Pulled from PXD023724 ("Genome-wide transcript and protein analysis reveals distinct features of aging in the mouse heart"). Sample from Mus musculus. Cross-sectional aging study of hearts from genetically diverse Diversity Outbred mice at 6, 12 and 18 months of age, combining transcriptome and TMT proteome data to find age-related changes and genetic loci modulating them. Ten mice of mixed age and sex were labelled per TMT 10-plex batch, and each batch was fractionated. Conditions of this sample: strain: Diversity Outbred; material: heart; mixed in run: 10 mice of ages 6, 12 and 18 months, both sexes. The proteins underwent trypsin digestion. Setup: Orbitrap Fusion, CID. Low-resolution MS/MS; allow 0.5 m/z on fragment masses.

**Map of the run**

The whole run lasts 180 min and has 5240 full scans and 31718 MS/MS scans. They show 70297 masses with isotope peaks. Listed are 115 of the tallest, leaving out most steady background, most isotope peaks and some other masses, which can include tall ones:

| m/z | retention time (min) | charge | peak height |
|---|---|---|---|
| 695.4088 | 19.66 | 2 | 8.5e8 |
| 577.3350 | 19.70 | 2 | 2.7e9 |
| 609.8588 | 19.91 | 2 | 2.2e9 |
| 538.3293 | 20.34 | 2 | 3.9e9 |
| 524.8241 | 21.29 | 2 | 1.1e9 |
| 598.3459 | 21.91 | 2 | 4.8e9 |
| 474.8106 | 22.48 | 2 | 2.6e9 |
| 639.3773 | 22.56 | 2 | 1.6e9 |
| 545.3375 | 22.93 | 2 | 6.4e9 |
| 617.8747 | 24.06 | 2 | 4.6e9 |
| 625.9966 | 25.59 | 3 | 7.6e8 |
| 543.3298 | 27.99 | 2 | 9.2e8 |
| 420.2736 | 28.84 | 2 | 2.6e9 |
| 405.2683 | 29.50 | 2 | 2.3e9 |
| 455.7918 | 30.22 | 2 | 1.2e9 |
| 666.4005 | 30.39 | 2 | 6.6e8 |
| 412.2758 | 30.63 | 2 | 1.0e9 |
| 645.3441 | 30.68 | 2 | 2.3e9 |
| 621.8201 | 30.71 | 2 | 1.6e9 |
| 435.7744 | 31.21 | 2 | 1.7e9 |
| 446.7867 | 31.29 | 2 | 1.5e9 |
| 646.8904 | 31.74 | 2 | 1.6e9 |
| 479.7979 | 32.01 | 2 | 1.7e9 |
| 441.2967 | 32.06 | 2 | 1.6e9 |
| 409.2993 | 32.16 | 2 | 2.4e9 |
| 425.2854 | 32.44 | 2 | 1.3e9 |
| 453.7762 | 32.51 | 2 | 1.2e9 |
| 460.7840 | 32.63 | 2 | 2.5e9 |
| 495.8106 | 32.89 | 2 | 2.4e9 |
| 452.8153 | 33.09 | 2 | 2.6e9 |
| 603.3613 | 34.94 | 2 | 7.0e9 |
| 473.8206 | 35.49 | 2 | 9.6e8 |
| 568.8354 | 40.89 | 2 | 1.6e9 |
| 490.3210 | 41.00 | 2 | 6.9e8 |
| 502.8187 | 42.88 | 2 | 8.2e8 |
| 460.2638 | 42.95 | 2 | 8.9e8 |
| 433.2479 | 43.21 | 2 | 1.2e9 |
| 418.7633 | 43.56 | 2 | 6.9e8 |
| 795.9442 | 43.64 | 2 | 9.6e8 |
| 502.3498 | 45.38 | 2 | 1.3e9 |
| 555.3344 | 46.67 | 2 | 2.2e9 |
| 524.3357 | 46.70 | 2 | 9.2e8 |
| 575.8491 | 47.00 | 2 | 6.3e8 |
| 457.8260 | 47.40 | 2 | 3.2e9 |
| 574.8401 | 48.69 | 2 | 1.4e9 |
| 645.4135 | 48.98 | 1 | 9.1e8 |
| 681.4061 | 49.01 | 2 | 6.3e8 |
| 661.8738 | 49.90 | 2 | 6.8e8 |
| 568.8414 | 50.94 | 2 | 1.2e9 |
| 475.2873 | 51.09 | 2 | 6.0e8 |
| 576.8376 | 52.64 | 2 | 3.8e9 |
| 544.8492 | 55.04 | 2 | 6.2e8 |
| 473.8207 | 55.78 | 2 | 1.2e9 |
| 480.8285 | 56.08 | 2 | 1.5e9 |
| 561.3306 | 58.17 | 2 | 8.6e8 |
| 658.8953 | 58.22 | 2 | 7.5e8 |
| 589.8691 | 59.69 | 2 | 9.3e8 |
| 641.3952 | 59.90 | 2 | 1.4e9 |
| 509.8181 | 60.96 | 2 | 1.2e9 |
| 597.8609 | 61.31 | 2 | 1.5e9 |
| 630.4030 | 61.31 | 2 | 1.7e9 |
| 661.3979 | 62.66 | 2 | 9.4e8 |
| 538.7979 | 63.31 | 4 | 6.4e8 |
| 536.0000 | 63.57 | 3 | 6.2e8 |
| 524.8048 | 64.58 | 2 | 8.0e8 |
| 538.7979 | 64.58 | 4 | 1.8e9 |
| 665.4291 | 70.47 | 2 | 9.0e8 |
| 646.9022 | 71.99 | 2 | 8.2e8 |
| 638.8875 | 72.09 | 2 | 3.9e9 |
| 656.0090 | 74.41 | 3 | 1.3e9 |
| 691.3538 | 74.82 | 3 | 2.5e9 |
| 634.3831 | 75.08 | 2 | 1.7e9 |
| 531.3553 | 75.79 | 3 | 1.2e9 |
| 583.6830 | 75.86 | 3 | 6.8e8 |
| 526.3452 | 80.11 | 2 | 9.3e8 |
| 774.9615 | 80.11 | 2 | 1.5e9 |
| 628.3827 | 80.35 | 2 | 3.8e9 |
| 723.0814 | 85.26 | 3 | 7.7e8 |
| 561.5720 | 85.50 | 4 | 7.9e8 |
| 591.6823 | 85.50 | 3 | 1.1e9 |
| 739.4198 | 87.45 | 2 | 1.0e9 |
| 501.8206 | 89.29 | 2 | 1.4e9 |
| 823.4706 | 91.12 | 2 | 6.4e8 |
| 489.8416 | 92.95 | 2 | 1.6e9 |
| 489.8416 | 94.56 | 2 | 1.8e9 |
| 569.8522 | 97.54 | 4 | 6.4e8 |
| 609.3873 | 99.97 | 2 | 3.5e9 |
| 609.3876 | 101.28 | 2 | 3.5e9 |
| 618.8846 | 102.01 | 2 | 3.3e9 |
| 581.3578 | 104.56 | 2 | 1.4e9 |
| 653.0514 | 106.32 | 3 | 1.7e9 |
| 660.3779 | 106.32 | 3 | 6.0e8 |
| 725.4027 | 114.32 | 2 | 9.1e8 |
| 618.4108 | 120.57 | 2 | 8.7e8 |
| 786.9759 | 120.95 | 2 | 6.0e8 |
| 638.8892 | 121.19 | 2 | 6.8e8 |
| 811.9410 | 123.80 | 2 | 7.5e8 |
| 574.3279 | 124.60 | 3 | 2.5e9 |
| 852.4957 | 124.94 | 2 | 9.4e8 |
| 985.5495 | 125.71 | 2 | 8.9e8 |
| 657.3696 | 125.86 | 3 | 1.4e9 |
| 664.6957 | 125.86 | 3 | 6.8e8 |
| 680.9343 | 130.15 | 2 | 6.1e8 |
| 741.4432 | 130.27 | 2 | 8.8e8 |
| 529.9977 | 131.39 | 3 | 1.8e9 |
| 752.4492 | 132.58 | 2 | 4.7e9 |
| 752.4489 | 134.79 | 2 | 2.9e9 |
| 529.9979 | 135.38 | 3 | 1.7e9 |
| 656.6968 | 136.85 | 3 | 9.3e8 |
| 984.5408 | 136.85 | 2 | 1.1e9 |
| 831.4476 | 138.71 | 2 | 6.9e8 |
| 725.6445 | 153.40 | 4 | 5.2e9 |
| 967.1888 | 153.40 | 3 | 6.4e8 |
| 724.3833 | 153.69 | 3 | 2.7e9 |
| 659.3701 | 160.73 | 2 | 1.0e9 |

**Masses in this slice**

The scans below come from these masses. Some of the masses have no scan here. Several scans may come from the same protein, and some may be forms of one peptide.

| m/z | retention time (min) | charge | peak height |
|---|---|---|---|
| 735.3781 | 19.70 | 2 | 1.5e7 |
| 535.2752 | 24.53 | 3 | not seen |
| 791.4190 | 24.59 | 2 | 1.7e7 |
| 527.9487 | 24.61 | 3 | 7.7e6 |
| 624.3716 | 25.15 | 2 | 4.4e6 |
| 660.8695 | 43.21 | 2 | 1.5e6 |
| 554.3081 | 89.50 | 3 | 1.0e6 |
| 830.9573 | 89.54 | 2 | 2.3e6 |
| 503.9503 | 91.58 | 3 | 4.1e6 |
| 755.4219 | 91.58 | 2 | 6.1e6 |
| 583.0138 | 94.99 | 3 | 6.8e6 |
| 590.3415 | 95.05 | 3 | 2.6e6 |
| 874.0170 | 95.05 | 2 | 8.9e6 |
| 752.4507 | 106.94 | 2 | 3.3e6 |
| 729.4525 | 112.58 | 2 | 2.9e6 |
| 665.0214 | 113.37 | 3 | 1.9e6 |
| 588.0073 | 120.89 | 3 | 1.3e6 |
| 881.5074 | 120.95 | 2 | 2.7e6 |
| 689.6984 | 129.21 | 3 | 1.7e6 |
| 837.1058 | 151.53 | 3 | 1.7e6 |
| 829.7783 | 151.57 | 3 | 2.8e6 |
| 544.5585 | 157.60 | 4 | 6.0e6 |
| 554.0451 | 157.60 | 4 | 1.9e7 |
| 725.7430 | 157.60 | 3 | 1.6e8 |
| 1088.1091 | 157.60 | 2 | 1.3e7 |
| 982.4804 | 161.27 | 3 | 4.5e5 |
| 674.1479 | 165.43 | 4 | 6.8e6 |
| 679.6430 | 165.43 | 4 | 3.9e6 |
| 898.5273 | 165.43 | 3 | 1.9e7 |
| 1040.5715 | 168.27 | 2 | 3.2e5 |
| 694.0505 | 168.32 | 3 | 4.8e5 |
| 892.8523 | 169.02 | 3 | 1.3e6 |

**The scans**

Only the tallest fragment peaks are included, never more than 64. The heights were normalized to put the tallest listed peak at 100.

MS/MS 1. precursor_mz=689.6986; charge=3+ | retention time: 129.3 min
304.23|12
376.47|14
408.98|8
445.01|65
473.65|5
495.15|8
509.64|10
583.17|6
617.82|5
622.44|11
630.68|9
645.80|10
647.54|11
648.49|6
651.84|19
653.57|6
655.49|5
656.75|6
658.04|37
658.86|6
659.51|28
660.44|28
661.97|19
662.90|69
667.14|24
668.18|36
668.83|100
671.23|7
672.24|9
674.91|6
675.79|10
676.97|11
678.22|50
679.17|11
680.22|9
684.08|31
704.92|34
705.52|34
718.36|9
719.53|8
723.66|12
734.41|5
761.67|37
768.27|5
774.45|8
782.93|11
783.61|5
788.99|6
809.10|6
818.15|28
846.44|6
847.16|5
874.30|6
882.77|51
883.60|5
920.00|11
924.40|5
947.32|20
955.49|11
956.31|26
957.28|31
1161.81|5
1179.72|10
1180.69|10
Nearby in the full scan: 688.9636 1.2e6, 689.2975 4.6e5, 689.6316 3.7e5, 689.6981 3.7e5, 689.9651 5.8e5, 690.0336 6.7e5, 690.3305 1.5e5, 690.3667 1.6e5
Ions assigned: y2 +ER at 304.23; y5 +LLE at 659.51; y6 +D at 774.45; y9 +EFE at 1179.72; b3++ +[TMT6plex]-K[TMT6plex]WD at 445.01; b4++ +E at 509.64; b6++ +FE at 647.54; b7++ +D at 704.92; b8++ +L at 761.67; b9++ +L at 818.15; b10++ +E at 882.77; b11++ +E at 947.32; b9-H2O++ at 809.10; precursor-H2O+++ at 684.08
Putative IDs: {"[TMT6plex]-K[TMT6plex]WDEFEDLLEER": 0.99}
Source protein: Dihydroxyacetone phosphate acyltransferase (Gnpat, P98192)

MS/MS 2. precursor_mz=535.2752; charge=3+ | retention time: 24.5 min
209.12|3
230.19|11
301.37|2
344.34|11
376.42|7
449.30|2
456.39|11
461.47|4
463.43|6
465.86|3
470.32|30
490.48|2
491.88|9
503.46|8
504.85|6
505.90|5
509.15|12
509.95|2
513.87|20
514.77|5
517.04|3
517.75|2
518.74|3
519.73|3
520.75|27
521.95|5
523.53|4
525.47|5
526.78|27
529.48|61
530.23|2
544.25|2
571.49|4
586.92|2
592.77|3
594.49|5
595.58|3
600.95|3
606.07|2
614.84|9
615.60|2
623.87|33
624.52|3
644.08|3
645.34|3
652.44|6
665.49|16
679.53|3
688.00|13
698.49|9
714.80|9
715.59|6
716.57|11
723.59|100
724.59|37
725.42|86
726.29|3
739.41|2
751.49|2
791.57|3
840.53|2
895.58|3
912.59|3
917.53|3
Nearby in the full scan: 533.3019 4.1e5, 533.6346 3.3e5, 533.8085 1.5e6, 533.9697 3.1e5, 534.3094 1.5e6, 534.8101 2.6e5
Ions assigned: y1 +K[TMT6plex] at 376.42; y2 +S at 463.43; y3 +M at 594.49; y4 +A at 665.49; y6 +TE[Cation:Na] at 917.53; y10++ at 652.44; b1 +[TMT6plex]-A at 301.37; b5++ at 344.34; b7++ +TE[Cation:Na] at 470.32; b10++ +AMS at 614.84
Putative IDs: {"[TMT6plex]-ANNSATEAMSK[TMT6plex] and a sodium ion in place of a proton (+21.982 Da), position not fixed by the fragments": 0.40}
Source protein: Desmoplakin (Dsp, E9Q557), if the peptide is right

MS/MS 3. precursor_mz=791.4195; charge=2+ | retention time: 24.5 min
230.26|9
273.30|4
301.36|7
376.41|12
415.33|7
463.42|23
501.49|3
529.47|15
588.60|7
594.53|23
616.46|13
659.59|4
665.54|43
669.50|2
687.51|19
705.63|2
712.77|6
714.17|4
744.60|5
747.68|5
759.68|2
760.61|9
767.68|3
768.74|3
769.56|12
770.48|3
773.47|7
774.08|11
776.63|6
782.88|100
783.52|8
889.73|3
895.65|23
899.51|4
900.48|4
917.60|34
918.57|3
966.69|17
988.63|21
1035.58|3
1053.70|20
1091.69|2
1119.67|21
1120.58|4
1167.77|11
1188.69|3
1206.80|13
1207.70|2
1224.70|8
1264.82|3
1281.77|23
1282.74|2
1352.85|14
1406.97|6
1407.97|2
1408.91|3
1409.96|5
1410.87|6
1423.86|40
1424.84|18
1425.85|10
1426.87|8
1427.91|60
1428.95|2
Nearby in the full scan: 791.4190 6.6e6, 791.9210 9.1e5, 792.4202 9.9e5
Ions assigned: y1 +K[TMT6plex] at 376.41; y2 +S at 463.42; y3 +M at 594.53; y4 +A at 665.54; y6 +TE at 895.65; y7 +A at 966.69; y8 +S at 1053.70; y9 +N at 1167.77; y10 +N at 1281.77; b1 +[TMT6plex]-A at 301.36; b2 +N at 415.33; b3 +N at 529.47; b4 +S at 616.46; b5 +A at 687.51; b7 +TE at 917.60; b8 +A at 988.63; b9 +M at 1119.67; b10 +S at 1206.80; y5-H2O at 776.63; y8-H2O at 1035.58; y10-NH3 at 1264.82; b5-H2O at 669.50; b7-H2O at 899.51; b10-H2O at 1188.69; a1 at 273.30; a3 at 501.49; a4 at 588.60; a5 at 659.59; a6 at 760.61; a9 at 1091.69; precursor-H2O++ at 782.88; b7 M+1 at 918.57; b9 M+1 at 1120.58; b10 M+1 at 1207.70; y10 M+1 at 1282.74
Putative IDs: {"[TMT6plex]-ANNSATEAMSK[TMT6plex]": 0.99}
Source protein: Desmoplakin (Dsp, E9Q557)

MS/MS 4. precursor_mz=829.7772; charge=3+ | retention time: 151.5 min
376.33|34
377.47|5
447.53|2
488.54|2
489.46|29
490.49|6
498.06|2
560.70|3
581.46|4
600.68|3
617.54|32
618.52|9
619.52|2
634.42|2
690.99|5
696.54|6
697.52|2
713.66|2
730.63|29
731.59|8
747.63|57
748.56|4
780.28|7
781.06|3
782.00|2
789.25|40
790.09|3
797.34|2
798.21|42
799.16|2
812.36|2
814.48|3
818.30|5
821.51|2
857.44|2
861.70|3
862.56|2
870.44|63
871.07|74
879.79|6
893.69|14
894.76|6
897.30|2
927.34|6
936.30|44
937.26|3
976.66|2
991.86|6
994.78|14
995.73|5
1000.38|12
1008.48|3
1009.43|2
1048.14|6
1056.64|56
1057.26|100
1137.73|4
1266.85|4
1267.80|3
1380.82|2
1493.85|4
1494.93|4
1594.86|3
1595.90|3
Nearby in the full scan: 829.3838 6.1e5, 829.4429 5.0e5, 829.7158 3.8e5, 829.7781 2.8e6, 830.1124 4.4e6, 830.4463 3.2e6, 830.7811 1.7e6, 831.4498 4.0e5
Ions assigned: y1 +K[TMT6plex] at 376.33; y2 +L at 489.46; y3 +Q at 617.54; y4 +L at 730.63; y5 +Y at 893.69; y5++ at 447.53; y6 +T at 994.78; b3 +[TMT6plex]-GFF at 581.46; b4 +D at 696.54; b7 +PNT at 1008.48; b8 +E at 1137.73; b10 +EN at 1380.82; b10++ at 690.99; b11 +L at 1493.85; b11++ at 747.63; b12 +T at 1594.86; b12++ at 798.21; b14++ +YL at 936.30; b15++ +Q at 1000.38; b16++ +L at 1056.64; b12-H2O++ at 789.25; b13-H2O++ at 870.44; y1 M+1 at 377.47; y2 M+1 at 490.49; y3 M+1 at 618.52; b4 M+1 at 697.52; y4 M+1 at 731.59; y5 M+1 at 894.76; y6 M+1 at 995.73; b7 M+1 at 1009.43; b11 M+1 at 1494.93; b12 M+1 at 1595.90
Putative IDs: {"[TMT6plex]-GFFDPNTEENLTYLQLK[TMT6plex]": 0.99}
Source protein: Desmoplakin (Dsp, E9Q557)

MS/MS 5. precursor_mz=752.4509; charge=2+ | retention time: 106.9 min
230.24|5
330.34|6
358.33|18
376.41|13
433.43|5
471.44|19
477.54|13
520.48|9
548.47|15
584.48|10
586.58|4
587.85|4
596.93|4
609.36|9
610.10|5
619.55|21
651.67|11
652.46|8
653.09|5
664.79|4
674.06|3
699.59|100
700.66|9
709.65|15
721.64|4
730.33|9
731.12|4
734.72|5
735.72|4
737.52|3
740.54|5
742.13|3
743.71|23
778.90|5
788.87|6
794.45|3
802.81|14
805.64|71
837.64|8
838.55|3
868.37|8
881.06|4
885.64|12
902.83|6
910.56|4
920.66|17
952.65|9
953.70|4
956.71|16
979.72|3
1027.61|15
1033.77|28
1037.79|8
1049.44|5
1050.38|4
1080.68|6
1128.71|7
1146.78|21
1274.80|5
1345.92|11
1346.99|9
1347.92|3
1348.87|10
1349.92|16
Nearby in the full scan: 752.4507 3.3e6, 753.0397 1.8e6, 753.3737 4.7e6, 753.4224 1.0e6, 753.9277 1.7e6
Ions assigned: y1 +K[TMT6plex] at 376.41; y2 +T at 477.54; y3 +A at 548.47; y4 +A at 619.55; y5 +W at 805.64; y6 +D at 920.66; y7 +L at 1033.77; y8 +I at 1146.78; b1 +[TMT6plex]-Q at 358.33; b2 +I at 471.44; b3 +L at 584.48; b4 +D at 699.59; b5 +W at 885.64; b6 +A at 956.71; b7 +A at 1027.61; b8 +T at 1128.71; a1 at 330.34; precursor-H2O++ at 743.71; b4 M+1 at 700.66
Putative IDs: {"[TMT6plex]-QILDWAATK[TMT6plex]": 0.99}
Source protein: Endoglin (Eng, Q63961)

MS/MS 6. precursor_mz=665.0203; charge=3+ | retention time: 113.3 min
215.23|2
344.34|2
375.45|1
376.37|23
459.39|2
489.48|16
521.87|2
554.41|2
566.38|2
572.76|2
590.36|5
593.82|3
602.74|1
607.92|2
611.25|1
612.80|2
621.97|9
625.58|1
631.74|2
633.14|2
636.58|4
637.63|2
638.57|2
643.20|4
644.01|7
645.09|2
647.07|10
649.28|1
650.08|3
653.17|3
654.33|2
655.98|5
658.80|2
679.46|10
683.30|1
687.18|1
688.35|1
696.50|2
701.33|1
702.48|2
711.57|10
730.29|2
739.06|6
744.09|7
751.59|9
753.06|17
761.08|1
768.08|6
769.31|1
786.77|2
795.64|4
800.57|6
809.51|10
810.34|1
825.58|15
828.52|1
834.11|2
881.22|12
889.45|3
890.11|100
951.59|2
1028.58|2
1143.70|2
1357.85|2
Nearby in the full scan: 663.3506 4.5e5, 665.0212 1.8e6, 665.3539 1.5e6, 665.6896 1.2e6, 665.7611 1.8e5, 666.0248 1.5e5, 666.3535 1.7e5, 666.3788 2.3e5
Ions assigned: y1 +K[TMT6plex] at 376.37; y2 +I at 489.48; y3 +F at 636.58; y4 +D at 751.59; y7++ +HYQ at 590.36; y8++ +L at 647.07; y9++ +E at 711.57; y10++ +L at 768.08; y11++ +D at 825.58; y12++ +E at 890.11; y12+++ at 593.82; b2 +TI at 215.23; b8 at 951.59; b10++ +YQ at 621.97; b11 +D at 1357.85; b11++ at 679.46; b12++ +F at 753.06; b13++ +I at 809.51; y12-H2O++ at 881.22; b12-H2O++ at 744.09; b13-H2O++ at 800.57; y3 M+1 at 637.63
Putative IDs: {"TIEDLELHYQDFIK[TMT6plex]": 0.99}
Source protein: Desmoplakin (Dsp, E9Q557)

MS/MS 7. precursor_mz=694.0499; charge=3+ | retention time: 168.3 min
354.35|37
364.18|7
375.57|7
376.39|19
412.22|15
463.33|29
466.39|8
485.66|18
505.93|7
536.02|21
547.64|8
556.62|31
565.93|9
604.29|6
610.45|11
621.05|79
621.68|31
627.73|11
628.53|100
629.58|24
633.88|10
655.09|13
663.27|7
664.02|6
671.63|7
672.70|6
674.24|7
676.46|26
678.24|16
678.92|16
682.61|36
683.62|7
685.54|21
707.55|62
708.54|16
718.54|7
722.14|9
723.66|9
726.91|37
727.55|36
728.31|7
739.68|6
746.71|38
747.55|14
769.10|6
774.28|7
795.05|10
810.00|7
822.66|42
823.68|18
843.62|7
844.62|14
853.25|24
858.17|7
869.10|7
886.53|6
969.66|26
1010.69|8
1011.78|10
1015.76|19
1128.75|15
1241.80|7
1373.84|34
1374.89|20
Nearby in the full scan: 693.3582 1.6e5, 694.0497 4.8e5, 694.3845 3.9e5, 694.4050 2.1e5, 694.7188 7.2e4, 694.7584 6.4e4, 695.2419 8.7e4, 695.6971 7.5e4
Ions assigned: y1 +K[TMT6plex] at 376.39; y2 +S at 463.33; y3 +F at 610.45; y4 +P at 707.55; y4++ at 354.35; y5 +D at 822.66; y6 +F at 969.66; y6++ at 485.66; y7++ +T at 536.02; y9++ +GL at 621.05; y11++ +PN[Deamidated] at 726.91; b4 at 628.53; b8 at 1010.69; b8++ at 505.93; b9++ +T at 556.62; b11 +FD at 1373.84; b14++ +PFS at 853.25; b9-H2O++ at 547.64; b10-NH3 at 1241.80; b4 M+1 at 629.58; y4 M+1 at 708.54; y5 M+1 at 823.68; b11 M+1 at 1374.89
Putative IDs: {"[TMT6plex]-DIGLPN[Deamidated]GLTFDPFSK[TMT6plex]": 0.95}
Source protein: Nidogen-2 (Nid2, O88322)

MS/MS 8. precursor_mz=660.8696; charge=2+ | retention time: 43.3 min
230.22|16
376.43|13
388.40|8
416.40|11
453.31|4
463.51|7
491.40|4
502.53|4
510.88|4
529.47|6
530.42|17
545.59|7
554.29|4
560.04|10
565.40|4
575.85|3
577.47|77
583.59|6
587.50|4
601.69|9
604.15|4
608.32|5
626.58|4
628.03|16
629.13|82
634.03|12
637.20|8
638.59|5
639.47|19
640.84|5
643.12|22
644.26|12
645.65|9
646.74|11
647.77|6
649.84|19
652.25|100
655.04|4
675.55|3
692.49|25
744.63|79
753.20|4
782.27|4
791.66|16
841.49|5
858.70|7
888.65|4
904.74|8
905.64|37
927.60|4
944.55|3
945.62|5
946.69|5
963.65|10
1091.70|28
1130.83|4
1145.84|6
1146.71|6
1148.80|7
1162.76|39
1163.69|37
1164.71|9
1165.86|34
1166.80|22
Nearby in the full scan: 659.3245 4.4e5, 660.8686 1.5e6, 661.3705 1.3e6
Ions assigned: y1 +K[TMT6plex] at 376.43; y2 +S at 463.51; y3 +N at 577.47; y4 +D at 692.49; y5 +V at 791.66; y6 +N at 905.64; b1 +[TMT6plex]-W at 416.40; b2 +N at 530.42; b4 +VD at 744.63; b5 +N at 858.70; b6 +S at 945.62; y4-NH3 at 675.55; y6-NH3 at 888.65; b5-NH3 at 841.49; b6-H2O at 927.60; a1 at 388.40; a2 at 502.53; precursor-H2O++ at 652.25
Putative IDs: {"[TMT6plex]-WNVDNSK[TMT6plex]": 0.99}
Source protein: Golgin subfamily A member 5 (Golga5, Q9QYE6)

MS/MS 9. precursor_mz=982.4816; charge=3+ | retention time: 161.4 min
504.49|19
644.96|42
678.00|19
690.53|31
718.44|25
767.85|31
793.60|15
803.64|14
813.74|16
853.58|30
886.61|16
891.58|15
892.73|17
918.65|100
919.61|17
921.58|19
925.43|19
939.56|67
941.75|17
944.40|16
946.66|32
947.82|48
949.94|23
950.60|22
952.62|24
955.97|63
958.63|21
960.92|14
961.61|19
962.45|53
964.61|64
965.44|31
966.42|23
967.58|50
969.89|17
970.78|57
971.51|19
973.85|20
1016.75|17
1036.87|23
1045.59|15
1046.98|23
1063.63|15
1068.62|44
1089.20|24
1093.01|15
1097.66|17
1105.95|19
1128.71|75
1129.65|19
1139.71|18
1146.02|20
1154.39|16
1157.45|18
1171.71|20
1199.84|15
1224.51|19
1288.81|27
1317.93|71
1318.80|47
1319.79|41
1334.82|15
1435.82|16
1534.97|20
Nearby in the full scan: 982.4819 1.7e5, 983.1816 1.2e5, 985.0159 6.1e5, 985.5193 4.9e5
Ions assigned: y4 at 504.49; y6 +GE at 690.53; y7 +Y at 853.58; y8 +N at 967.58; y9 +T at 1068.62; y12++ +SQA at 678.00; b9 at 1288.81; b9++ at 644.96; b10 +F at 1435.82; b11 +V at 1534.97; b15++ at 939.56; b18++ +TNY at 1128.71; b19++ +G at 1157.45; y10 or b8-H2O at 1139.71
Putative IDs: {"[TMT6plex]-AEILSNWNMFVGSQATNYGEDLTR": 0.90}
Source protein: Reticulocalbin-3 (Rcn3, Q8BH97)

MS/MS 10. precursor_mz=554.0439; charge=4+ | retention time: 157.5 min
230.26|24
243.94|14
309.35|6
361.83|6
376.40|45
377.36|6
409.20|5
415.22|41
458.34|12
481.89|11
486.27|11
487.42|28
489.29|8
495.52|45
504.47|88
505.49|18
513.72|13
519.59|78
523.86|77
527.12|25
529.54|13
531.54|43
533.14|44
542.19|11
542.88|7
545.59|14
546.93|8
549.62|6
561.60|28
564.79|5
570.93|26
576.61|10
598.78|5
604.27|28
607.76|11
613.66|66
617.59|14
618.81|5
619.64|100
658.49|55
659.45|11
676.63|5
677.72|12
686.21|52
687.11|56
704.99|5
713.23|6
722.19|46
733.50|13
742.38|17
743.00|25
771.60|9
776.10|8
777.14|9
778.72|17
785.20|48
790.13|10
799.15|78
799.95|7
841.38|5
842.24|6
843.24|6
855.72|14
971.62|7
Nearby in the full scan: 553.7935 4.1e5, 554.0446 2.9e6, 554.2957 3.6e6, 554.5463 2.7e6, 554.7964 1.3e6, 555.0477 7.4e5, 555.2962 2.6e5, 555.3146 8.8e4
Ions assigned: none made
Putative IDs: none found

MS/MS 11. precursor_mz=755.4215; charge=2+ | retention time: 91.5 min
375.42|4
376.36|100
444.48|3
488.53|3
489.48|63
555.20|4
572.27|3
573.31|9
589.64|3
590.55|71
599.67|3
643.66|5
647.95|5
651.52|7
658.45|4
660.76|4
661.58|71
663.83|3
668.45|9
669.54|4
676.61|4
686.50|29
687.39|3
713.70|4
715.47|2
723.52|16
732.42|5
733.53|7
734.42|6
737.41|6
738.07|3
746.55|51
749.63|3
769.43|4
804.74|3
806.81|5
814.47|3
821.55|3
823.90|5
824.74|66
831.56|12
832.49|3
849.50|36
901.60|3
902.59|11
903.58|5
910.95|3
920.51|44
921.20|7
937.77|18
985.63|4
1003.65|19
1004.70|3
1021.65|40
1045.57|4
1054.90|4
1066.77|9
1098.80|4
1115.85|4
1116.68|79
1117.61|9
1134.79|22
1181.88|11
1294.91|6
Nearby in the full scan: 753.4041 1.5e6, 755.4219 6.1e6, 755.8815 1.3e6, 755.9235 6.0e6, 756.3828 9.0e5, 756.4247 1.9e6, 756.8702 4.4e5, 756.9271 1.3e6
Ions assigned: y1 +K[TMT6plex] at 376.36; y2 +I at 489.48; y3 +T at 590.55; y4 +A at 661.58; y5 +Y at 824.74; y6 +L at 937.77; y7 +E at 1066.77; y8 +D at 1181.88; y9 +I at 1294.91; b4 at 444.48; b5 +E at 573.31; b6 +L at 686.50; b7 +Y at 849.50; b8 +A at 920.51; b9 +T at 1021.65; b10 +I at 1134.79; y4-H2O at 643.66; b6-H2O at 668.45; b7-H2O at 831.56; b8-H2O at 902.59; b9-H2O at 1003.65; b10-H2O at 1116.68; a6 at 658.45; a7 at 821.55; precursor-H2O++ at 746.55; b6 M+1 at 687.39; b10-H2O M+1 at 1117.61
Putative IDs: {"SQIDELYATIK[TMT6plex]": 0.99}
Source protein: Long-chain-fatty-acid--CoA ligase 1 (Acsl1, P41216)

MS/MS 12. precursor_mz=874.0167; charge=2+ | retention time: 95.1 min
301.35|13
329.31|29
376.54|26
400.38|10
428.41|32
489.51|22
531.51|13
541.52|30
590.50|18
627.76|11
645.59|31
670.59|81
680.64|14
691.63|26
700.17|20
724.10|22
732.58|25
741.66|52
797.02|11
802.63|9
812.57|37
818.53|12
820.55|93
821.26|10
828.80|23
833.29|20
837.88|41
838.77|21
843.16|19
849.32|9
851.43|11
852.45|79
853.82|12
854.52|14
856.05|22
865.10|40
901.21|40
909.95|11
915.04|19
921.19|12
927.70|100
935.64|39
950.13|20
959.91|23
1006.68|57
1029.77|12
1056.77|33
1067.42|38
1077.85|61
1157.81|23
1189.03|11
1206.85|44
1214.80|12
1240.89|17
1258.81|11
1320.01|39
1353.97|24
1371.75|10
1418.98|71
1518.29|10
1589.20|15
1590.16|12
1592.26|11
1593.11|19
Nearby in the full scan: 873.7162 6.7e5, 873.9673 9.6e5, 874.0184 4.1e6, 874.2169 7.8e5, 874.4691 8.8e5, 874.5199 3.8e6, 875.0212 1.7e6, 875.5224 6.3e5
Ions assigned: y1 +K[TMT6plex] at 376.54; y2 +L at 489.51; y3 +T at 590.50; y4 +T at 691.63; y5 +E at 820.55; y6 +D at 935.64; y7 +A at 1006.68; y8 +A at 1077.85; y9 +E at 1206.85; y10 +L at 1320.01; y11 +V at 1418.98; b1 +[TMT6plex]-V at 329.31; b2 +V at 428.41; b3 +L at 541.52; b4 +E at 670.59; b5 +A at 741.66; b6 +A at 812.57; b7 +D at 927.70; b8 +E at 1056.77; b9 +T at 1157.81; b10 +T at 1258.81; y5-H2O at 802.63; b10-H2O at 1240.89; b11-H2O at 1353.97; a1 at 301.35; a2 at 400.38; precursor-H2O++ at 865.10
Putative IDs: {"[TMT6plex]-VVLEAADETTLK[TMT6plex]": 0.99}
Source protein: Putative peptidyl-tRNA hydrolase PTRHD1 (Ptrhd1, D3Z4S3)

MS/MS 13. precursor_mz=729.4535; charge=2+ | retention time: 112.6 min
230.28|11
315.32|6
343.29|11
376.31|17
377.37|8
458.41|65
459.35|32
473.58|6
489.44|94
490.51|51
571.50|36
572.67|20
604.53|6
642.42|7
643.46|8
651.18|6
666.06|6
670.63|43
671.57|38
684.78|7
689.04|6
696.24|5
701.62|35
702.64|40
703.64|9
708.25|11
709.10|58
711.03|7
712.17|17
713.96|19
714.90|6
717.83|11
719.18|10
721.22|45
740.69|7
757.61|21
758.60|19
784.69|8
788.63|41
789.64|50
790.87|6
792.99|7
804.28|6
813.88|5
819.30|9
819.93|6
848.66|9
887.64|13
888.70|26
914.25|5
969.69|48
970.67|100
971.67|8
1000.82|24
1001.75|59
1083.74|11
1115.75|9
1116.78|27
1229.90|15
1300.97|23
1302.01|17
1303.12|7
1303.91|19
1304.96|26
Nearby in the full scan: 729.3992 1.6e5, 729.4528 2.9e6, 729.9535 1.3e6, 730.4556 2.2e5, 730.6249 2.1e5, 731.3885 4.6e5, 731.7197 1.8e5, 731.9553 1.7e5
Ions assigned: y1 +K[TMT6plex] at 376.31; y2 +L at 489.44; y3 +D at 604.53; y4 +P at 701.62; y5 +S at 788.63; y6 +V at 887.64; y7 +L at 1000.82; y8 +D at 1115.75; b1 +[TMT6plex]-L at 343.29; b2 +D at 458.41; b3 +L at 571.50; b4 +V at 670.63; b5 +S at 757.61; b7 +PD at 969.69; a1 at 315.32
Putative IDs: {"[TMT6plex]-LDLVSPDLK[TMT6plex]": 0.99}
Source protein: Microtubule-actin cross-linking factor 1, isoforms 1/2/3/4 (Macf1, Q9QXZ0)

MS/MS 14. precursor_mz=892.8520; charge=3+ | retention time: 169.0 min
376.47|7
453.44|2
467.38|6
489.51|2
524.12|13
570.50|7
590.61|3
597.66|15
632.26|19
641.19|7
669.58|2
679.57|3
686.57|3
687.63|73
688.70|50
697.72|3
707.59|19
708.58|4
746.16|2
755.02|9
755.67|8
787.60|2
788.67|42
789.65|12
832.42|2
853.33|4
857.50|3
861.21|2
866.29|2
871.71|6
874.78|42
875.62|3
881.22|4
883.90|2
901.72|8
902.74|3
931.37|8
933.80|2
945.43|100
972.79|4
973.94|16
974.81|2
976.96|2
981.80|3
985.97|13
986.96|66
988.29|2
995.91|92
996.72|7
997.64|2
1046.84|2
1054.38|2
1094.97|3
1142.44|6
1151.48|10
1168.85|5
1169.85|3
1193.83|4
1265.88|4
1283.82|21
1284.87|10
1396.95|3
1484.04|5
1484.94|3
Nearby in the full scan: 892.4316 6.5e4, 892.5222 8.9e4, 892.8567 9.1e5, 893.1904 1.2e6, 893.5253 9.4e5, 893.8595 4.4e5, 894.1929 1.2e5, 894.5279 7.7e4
Ions assigned: y1 +K[TMT6plex] at 376.47; y2 +L at 489.51; y3 +T at 590.61; y4 +P at 687.63; y5 +T at 788.67; y6 +L at 901.72; y9 +N[Ammonia-loss]GL at 1168.85; y10 +D at 1283.82; y11 +I at 1396.95; y12 +S at 1484.04; y16++ at 985.97; b4 at 570.50; b5 +H at 707.59; b7++ +PE at 467.38; b8 +L at 1046.84; b8++ at 524.12; b9 +F at 1193.83; b9++ at 597.66; b10++ +S at 641.19; b12++ +ID at 755.02; b16++ at 945.43; b17++ +T at 995.91; b20++ +PTL at 1151.48; y4-H2O at 669.58; y10-H2O at 1265.88; b3-H2O at 453.44; b10-H2O++ at 632.26; b17-H2O++ at 986.96; a5 at 679.57; b5 M+1 at 708.58; y5 M+1 at 789.65; y6 M+1 at 902.74; y9 M+1 at 1169.85; y10 M+1 at 1284.87; y12 M+1 at 1484.94
Putative IDs: {"[TMT6plex]-GIAVHPELFSIDN[Ammonia-loss]GLLTPTLK[TMT6plex]": 0.70}
Source protein: Long-chain-fatty-acid--CoA ligase 1 (Acsl1, P41216), if the peptide is right

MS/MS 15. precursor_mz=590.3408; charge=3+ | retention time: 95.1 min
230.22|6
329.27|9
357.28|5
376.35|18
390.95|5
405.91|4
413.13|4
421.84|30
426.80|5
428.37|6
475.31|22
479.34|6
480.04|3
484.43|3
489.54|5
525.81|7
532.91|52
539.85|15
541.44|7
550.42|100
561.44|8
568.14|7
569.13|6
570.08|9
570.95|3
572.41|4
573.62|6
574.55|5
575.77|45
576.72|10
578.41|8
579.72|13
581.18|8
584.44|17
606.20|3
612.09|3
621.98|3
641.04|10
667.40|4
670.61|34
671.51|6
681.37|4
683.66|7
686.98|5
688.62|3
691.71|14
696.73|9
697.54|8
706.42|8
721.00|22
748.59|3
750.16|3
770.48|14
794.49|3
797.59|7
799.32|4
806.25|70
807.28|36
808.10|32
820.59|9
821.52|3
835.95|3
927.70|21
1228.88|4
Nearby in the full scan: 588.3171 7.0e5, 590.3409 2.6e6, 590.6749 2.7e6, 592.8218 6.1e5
Relative to scan 12, the neutral mass is about 21.98 Da heavier. The peaks in common include scan 12's b1, b2, b4, b7, y1, y2 and y4. Moved by the same mass: that scan's y9 to 1228.88.
Ions assigned: y1 +K[TMT6plex] at 376.35; y2 +L at 489.54; y4 +TT at 691.71; y5++ +E[Cation:Na] at 421.84; y6++ +D at 479.34; y8++ +AA at 550.42; y9 +E at 1228.88; y11++ +VL at 721.00; b1 +[TMT6plex]-V at 329.27; b2 +V at 428.37; b4 +LE at 670.61; b7 +AAD at 927.70; b8++ +E[Cation:Na] at 539.85; b10++ +TT at 641.04; b11-H2O++ at 688.62; precursor-H2O+++ at 584.44
Putative IDs: {"[TMT6plex]-VVLEAADETTLK[TMT6plex] with a sodium ion in place of a proton (+21.982 Da) (unlocalised)": 0.90}
Source protein: Putative peptidyl-tRNA hydrolase PTRHD1 (Ptrhd1, D3Z4S3)

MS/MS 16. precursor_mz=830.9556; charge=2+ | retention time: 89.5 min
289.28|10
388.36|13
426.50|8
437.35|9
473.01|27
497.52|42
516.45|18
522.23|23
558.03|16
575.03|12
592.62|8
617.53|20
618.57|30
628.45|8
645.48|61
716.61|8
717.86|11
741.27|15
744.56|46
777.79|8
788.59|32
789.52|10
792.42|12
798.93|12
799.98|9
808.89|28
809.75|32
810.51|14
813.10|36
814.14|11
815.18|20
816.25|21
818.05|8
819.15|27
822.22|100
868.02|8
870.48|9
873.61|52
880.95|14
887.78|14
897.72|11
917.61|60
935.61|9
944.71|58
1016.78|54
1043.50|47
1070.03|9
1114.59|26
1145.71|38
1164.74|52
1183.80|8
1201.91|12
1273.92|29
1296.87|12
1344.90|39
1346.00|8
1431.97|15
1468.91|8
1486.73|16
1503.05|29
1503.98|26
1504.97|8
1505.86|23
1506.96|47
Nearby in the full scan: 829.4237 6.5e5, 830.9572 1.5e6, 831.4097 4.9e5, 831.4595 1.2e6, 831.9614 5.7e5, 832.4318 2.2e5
Ions assigned: y6 at 618.57; y8 +AV at 788.59; y9 +E at 917.61; y10 +V at 1016.78; y11 +E at 1145.71; y12 +Q at 1273.92; y13 +A at 1344.90; b2 +[TMT6plex]-SA at 388.36; b3 +Q at 516.45; b4 +E at 645.48; b5 +V at 744.56; b6 +E at 873.61; b7 +A at 944.71; b9 +VA at 1114.59; b10 +S at 1201.91; b4-NH3 at 628.45; b10-H2O at 1183.80; b11-H2O at 1296.87; b13-H2O at 1468.91; a1 at 289.28; a4 at 617.53; a5 at 716.61; precursor-H2O++ at 822.22; y8 M+1 at 789.52; y13 M+1 at 1346.00
Putative IDs: {"[TMT6plex]-SAQEVEAVASLATR": 0.99}
Source protein: FH1/FH2 domain-containing protein 3 (Fhod3, Q76LL6)

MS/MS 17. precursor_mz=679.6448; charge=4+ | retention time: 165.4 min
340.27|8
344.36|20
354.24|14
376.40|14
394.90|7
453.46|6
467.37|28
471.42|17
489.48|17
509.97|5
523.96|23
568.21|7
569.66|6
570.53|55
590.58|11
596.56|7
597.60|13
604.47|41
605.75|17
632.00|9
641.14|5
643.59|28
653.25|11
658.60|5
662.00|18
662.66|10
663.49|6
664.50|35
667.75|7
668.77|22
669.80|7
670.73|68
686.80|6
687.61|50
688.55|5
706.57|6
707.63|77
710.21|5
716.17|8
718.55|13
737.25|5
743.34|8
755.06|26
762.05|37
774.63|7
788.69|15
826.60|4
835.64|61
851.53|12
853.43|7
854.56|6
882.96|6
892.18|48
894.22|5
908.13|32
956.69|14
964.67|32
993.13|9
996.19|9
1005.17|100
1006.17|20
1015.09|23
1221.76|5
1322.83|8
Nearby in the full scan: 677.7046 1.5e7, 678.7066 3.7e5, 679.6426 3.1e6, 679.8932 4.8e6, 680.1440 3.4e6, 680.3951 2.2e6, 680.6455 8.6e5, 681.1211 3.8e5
Ions assigned: none made
Putative IDs: none found

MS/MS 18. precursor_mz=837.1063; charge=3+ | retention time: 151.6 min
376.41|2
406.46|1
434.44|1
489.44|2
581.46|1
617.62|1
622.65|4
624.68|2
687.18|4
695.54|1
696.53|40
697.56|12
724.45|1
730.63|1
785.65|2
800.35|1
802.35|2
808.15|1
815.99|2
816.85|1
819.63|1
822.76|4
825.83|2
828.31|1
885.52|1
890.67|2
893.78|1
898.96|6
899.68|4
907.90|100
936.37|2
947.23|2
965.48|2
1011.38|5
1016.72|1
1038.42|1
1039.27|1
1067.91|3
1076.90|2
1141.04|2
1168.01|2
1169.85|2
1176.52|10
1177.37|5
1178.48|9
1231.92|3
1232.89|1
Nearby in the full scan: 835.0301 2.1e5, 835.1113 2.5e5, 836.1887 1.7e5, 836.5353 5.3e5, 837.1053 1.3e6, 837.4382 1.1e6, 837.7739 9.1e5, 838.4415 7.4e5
Ions assigned: none made
Putative IDs: unidentified

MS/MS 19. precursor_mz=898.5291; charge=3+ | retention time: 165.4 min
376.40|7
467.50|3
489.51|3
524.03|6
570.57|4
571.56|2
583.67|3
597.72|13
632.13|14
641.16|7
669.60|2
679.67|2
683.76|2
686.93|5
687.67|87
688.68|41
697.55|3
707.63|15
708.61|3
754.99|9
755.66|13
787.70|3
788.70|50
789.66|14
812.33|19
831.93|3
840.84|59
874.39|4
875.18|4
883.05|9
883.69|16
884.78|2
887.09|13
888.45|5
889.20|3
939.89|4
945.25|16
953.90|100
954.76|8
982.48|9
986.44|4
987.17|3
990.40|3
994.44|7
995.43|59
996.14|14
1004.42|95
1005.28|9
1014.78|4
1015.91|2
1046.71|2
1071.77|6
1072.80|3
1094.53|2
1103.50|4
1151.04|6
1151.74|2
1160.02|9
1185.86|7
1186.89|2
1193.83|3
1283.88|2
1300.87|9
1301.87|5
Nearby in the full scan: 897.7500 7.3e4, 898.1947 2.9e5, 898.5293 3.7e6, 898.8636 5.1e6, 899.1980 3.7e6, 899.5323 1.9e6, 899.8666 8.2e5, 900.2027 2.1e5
Ions assigned: y1 +K[TMT6plex] at 376.40; y2 +L at 489.51; y4 +PT at 687.67; y5 +T at 788.70; y7 +LL at 1014.78; y8 +G at 1071.77; y9 +N at 1185.86; y10 +D at 1300.87; y16++ at 994.44; b4 at 570.57; b7++ +HPE at 467.50; b8 +L at 1046.71; b8++ at 524.03; b9 +F at 1193.83; b9++ at 597.72; b10++ +S at 641.16; b11++ +I at 697.55; b12++ +D at 754.99; b13++ +N at 812.33; b14++ +G at 840.84; b16++ +LL at 953.90; b17++ +T at 1004.42; b20++ +PTL at 1160.02; y4-H2O at 669.60; y6-H2O at 883.69; b10-H2O++ at 632.13; b17-H2O++ at 995.43; b5 or y11++ at 707.63; b4 M+1 at 571.56; y4 M+1 at 688.68; y5 M+1 at 789.66; y7 M+1 at 1015.91; y8 M+1 at 1072.80; y9 M+1 at 1186.89; y10 M+1 at 1301.87
Putative IDs: {"[TMT6plex]-GIAVHPELFSIDNGLLTPTLK[TMT6plex]": 0.99}
Source protein: Long-chain-fatty-acid--CoA ligase 1 (Acsl1, P41216)

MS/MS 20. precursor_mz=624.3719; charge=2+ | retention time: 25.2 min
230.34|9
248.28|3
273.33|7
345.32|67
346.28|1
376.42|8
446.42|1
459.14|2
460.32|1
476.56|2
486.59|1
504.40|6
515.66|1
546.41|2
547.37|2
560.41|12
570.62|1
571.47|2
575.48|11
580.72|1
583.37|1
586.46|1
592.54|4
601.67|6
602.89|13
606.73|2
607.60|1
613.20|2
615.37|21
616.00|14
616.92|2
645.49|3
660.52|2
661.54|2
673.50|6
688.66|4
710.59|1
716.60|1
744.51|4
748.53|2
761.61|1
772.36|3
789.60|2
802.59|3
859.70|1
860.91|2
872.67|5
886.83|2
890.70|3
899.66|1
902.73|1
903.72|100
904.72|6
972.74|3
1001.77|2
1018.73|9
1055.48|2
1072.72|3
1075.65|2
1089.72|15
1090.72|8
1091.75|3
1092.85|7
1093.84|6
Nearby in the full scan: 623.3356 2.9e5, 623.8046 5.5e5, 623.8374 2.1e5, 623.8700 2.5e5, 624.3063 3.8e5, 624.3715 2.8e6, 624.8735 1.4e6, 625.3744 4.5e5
Ions assigned: y1 +K[TMT6plex] at 376.42; y2 +Q at 504.40; y3 +A at 575.48; y4 +I at 688.66; y5 +N at 802.59; y6 +T at 903.72; b1 +[TMT6plex]-N[Deamidated] at 345.32; b3 +TN at 560.41; b4 +I at 673.50; b5 +A at 744.51; b6 +Q at 872.67; a4 at 645.49; precursor-H2O++ at 615.37; y6 M+1 at 904.72
Putative IDs: {"[TMT6plex]-N[Deamidated]TNIAQK[TMT6plex]": 0.98}
Source protein: Desmoplakin (Dsp, E9Q557)

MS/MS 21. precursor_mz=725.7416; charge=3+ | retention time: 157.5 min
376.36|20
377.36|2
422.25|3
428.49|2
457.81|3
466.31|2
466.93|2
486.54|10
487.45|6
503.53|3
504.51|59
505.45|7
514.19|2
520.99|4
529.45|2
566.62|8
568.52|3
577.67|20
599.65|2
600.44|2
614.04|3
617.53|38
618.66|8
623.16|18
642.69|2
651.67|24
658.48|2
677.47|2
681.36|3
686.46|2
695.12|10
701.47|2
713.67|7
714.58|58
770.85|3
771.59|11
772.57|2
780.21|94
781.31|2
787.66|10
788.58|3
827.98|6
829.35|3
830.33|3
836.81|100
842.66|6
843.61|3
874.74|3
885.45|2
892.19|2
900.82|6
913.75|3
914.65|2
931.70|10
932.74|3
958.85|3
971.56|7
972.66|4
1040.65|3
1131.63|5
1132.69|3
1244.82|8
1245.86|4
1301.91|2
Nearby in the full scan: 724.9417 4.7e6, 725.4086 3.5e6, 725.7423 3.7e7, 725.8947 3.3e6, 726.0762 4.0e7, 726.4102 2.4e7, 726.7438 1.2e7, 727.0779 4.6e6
Ions assigned: y1 +K[TMT6plex] at 376.36; y2 +Q at 504.51; y3 +I at 617.53; y5 +GL at 787.66; y6 +S at 874.74; y7 +G at 931.70; b3 +[TMT6plex]-EVA at 529.45; b4 +E at 658.48; b5 +L at 771.59; b6 +A at 842.66; b7 +E at 971.56; b8 +C[Carbamidomethyl] at 1131.63; b8++ at 566.62; b9 +I at 1244.82; b9++ at 623.16; b10 +G at 1301.91; b10++ at 651.67; b11++ +S at 695.12; b13++ +GL at 780.21; b14++ +I at 836.81; y4-NH3 at 713.67; y7-H2O at 913.75; b9-H2O++ at 614.04; b12-H2O++ at 714.58; y2-H2O or b7++ at 486.54; y1 M+1 at 377.36; y2 M+1 at 505.45; y3 M+1 at 618.66; b5 M+1 at 772.57; y5 M+1 at 788.58; b6 M+1 at 843.61; y7 M+1 at 932.74; b7 M+1 at 972.66; b8 M+1 at 1132.69; b9 M+1 at 1245.86
Putative IDs: {"[TMT6plex]-EVAELAEC[Carbamidomethyl]IGSGLIQK[TMT6plex]": 0.99}
Source protein: Long-chain-fatty-acid--CoA ligase 1 (Acsl1, P41216)

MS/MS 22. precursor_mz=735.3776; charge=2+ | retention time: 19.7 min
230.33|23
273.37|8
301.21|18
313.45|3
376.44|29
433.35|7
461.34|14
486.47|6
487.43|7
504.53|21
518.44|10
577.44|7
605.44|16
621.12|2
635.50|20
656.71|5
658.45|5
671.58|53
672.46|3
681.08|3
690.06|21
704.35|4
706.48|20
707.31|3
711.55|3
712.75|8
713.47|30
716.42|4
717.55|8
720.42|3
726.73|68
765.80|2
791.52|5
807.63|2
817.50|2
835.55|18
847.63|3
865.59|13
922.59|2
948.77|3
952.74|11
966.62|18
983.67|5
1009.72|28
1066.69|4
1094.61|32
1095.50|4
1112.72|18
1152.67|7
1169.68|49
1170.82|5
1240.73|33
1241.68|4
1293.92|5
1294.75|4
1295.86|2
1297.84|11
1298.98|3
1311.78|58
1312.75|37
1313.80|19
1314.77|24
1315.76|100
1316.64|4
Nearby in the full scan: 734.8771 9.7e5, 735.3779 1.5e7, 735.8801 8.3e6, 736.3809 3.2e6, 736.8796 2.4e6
Ions assigned: y1 +K[TMT6plex] at 376.44; y2 +Q at 504.53; y3 +M at 635.50; y5 +ET at 865.59; y6 +S at 952.74; y7 +G at 1009.72; y8 +C[Carbamidomethyl] at 1169.68; b1 +[TMT6plex]-A at 301.21; b2 +C[Carbamidomethyl] at 461.34; b3 +G at 518.44; b4 +S at 605.44; b6 +ET at 835.55; b7 +M at 966.62; b8 +Q at 1094.61; y2-H2O at 486.47; y2-NH3 at 487.43; y5-H2O at 847.63; y8-NH3 at 1152.67; b5-H2O at 716.42; b6-H2O at 817.50; a1 at 273.37; a4 at 577.44; a5 at 706.48; a8 at 1066.69; precursor-H2O++ at 726.73; b8 M+1 at 1095.50; y8 M+1 at 1170.82
Putative IDs: {"[TMT6plex]-AC[Carbamidomethyl]GSETMQK[TMT6plex]": 0.99}
Source protein: Desmoplakin (Dsp, E9Q557)

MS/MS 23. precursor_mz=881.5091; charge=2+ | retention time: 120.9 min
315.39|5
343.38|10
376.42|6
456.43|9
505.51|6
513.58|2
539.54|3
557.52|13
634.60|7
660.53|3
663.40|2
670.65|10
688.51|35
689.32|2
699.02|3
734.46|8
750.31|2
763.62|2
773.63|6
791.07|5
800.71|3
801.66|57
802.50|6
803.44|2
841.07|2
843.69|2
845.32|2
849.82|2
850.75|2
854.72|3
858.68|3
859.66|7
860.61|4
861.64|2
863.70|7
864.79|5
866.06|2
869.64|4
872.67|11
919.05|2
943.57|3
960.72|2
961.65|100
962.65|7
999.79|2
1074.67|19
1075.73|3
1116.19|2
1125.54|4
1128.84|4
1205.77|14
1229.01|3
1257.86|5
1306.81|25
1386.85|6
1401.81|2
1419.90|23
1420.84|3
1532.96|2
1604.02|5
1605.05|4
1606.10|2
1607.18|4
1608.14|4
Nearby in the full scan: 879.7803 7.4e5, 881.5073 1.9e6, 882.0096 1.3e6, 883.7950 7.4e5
Ions assigned: y1 +K[TMT6plex] at 376.42; y2 +E at 505.51; y3 +E at 634.60; y4 +E at 763.62; y6 +PT at 961.65; y7 +I at 1074.67; y8 +M at 1205.77; y9 +T at 1306.81; y10 +L at 1419.90; b1 +[TMT6plex]-I at 343.38; b2 +L at 456.43; b3 +T at 557.52; b4 +M at 688.51; b5 +I at 801.66; b7 +PT at 999.79; b8 +E at 1128.84; b9 +E at 1257.86; b10 +E at 1386.85; y6-H2O at 943.57; b3-H2O at 539.54; b4-H2O at 670.65; a1 at 315.39; a4 at 660.53; a5 at 773.63; precursor-H2O++ at 872.67; b4 M+1 at 689.32; b5 M+1 at 802.50; y6 M+1 at 962.65; y7 M+1 at 1075.73; y10 M+1 at 1420.84
Putative IDs: {"[TMT6plex]-ILTMIPTEEEK[TMT6plex]": 0.99}
Source protein: FH1/FH2 domain-containing protein 3 (Fhod3, Q76LL6)

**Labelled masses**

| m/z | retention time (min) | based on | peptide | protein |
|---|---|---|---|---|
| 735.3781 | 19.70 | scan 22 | [TMT6plex]-AC[Carbamidomethyl]GSETMQK[TMT6plex] | Dsp |
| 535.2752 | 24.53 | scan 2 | [TMT6plex]-ANNSATEAMSK[TMT6plex] plus a sodium ion in place of a proton (+21.982 Da), site not determined (only a guess) | Dsp, if the peptide is right |
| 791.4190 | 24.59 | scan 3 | [TMT6plex]-ANNSATEAMSK[TMT6plex] | Dsp |
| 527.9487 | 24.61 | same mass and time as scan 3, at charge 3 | [TMT6plex]-ANNSATEAMSK[TMT6plex] | Dsp |
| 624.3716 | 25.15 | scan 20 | [TMT6plex]-N[Deamidated]TNIAQK[TMT6plex] | Dsp |
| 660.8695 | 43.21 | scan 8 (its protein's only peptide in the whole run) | [TMT6plex]-WNVDNSK[TMT6plex] | Golga5 (rests on one peptide) |
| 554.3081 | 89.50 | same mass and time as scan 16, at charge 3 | [TMT6plex]-SAQEVEAVASLATR | Fhod3 |
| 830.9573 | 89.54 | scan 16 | [TMT6plex]-SAQEVEAVASLATR | Fhod3 |
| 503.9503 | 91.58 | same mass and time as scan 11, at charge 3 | SQIDELYATIK[TMT6plex] | Acsl1 |
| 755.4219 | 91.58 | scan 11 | SQIDELYATIK[TMT6plex] | Acsl1 |
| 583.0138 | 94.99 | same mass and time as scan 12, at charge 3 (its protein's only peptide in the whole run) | [TMT6plex]-VVLEAADETTLK[TMT6plex] | Ptrhd1 (rests on one peptide) |
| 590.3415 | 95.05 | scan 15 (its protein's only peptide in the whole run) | [TMT6plex]-VVLEAADETTLK[TMT6plex], carrying a sodium ion in place of a proton (+21.982 Da) at an undetermined site | Ptrhd1 (rests on one peptide) |
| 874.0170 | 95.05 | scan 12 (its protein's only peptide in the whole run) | [TMT6plex]-VVLEAADETTLK[TMT6plex] | Ptrhd1 (rests on one peptide) |
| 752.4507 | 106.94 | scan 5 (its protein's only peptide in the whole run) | [TMT6plex]-QILDWAATK[TMT6plex] | Eng (rests on one peptide) |
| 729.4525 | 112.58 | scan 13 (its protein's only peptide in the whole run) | [TMT6plex]-LDLVSPDLK[TMT6plex] | Macf1 (rests on one peptide) |
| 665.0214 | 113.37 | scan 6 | TIEDLELHYQDFIK[TMT6plex] | Dsp |
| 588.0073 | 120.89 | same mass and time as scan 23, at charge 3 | [TMT6plex]-ILTMIPTEEEK[TMT6plex] | Fhod3 |
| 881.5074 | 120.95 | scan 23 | [TMT6plex]-ILTMIPTEEEK[TMT6plex] | Fhod3 |
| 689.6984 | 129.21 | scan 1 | [TMT6plex]-K[TMT6plex]WDEFEDLLEER | Gnpat |
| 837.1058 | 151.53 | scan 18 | no label | - |
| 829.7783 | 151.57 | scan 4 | [TMT6plex]-GFFDPNTEENLTYLQLK[TMT6plex] | Dsp |
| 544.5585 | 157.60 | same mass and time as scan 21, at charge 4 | [TMT6plex]-EVAELAEC[Carbamidomethyl]IGSGLIQK[TMT6plex] | Acsl1 |
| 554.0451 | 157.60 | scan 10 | no label | - |
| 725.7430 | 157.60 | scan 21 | [TMT6plex]-EVAELAEC[Carbamidomethyl]IGSGLIQK[TMT6plex] | Acsl1 |
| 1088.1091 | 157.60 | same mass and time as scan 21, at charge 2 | [TMT6plex]-EVAELAEC[Carbamidomethyl]IGSGLIQK[TMT6plex] | Acsl1 |
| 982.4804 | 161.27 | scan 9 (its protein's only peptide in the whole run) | [TMT6plex]-AEILSNWNMFVGSQATNYGEDLTR | Rcn3 (rests on one peptide) |
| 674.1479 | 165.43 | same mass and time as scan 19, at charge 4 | [TMT6plex]-GIAVHPELFSIDNGLLTPTLK[TMT6plex] | Acsl1 |
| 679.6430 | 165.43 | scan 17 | no label | - |
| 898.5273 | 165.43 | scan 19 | [TMT6plex]-GIAVHPELFSIDNGLLTPTLK[TMT6plex] | Acsl1 |
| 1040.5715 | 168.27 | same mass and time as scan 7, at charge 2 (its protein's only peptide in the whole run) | [TMT6plex]-DIGLPN[Deamidated]GLTFDPFSK[TMT6plex] | Nid2 (rests on one peptide) |
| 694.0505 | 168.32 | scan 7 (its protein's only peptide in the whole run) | [TMT6plex]-DIGLPN[Deamidated]GLTFDPFSK[TMT6plex] | Nid2 (rests on one peptide) |
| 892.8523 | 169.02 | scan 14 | [TMT6plex]-GIAVHPELFSIDN[Ammonia-loss]GLLTPTLK[TMT6plex] (uncertain) | Acsl1, if the peptide is right |

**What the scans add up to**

- Scans 3, 4, 6, 20 and 22: 5 peptides of Desmoplakin (Dsp, E9Q557). These scans cover residues 314-320, 591-604, 1291-1299, 1529-1539 and 2426-2442 of its 2883 residues. Scan 2 may belong here too.
- Scans 11, 19 and 21: 3 peptides of Long-chain-fatty-acid--CoA ligase 1 (Acsl1, P41216). These scans cover residues 126-141, 656-676 and 688-698 of its 699 residues. Scan 14 may belong here too.
- Scans 16 and 23: 2 peptides of FH1/FH2 domain-containing protein 3 (Fhod3, Q76LL6). These scans cover residues 861-874 and 1158-1168 of its 1578 residues.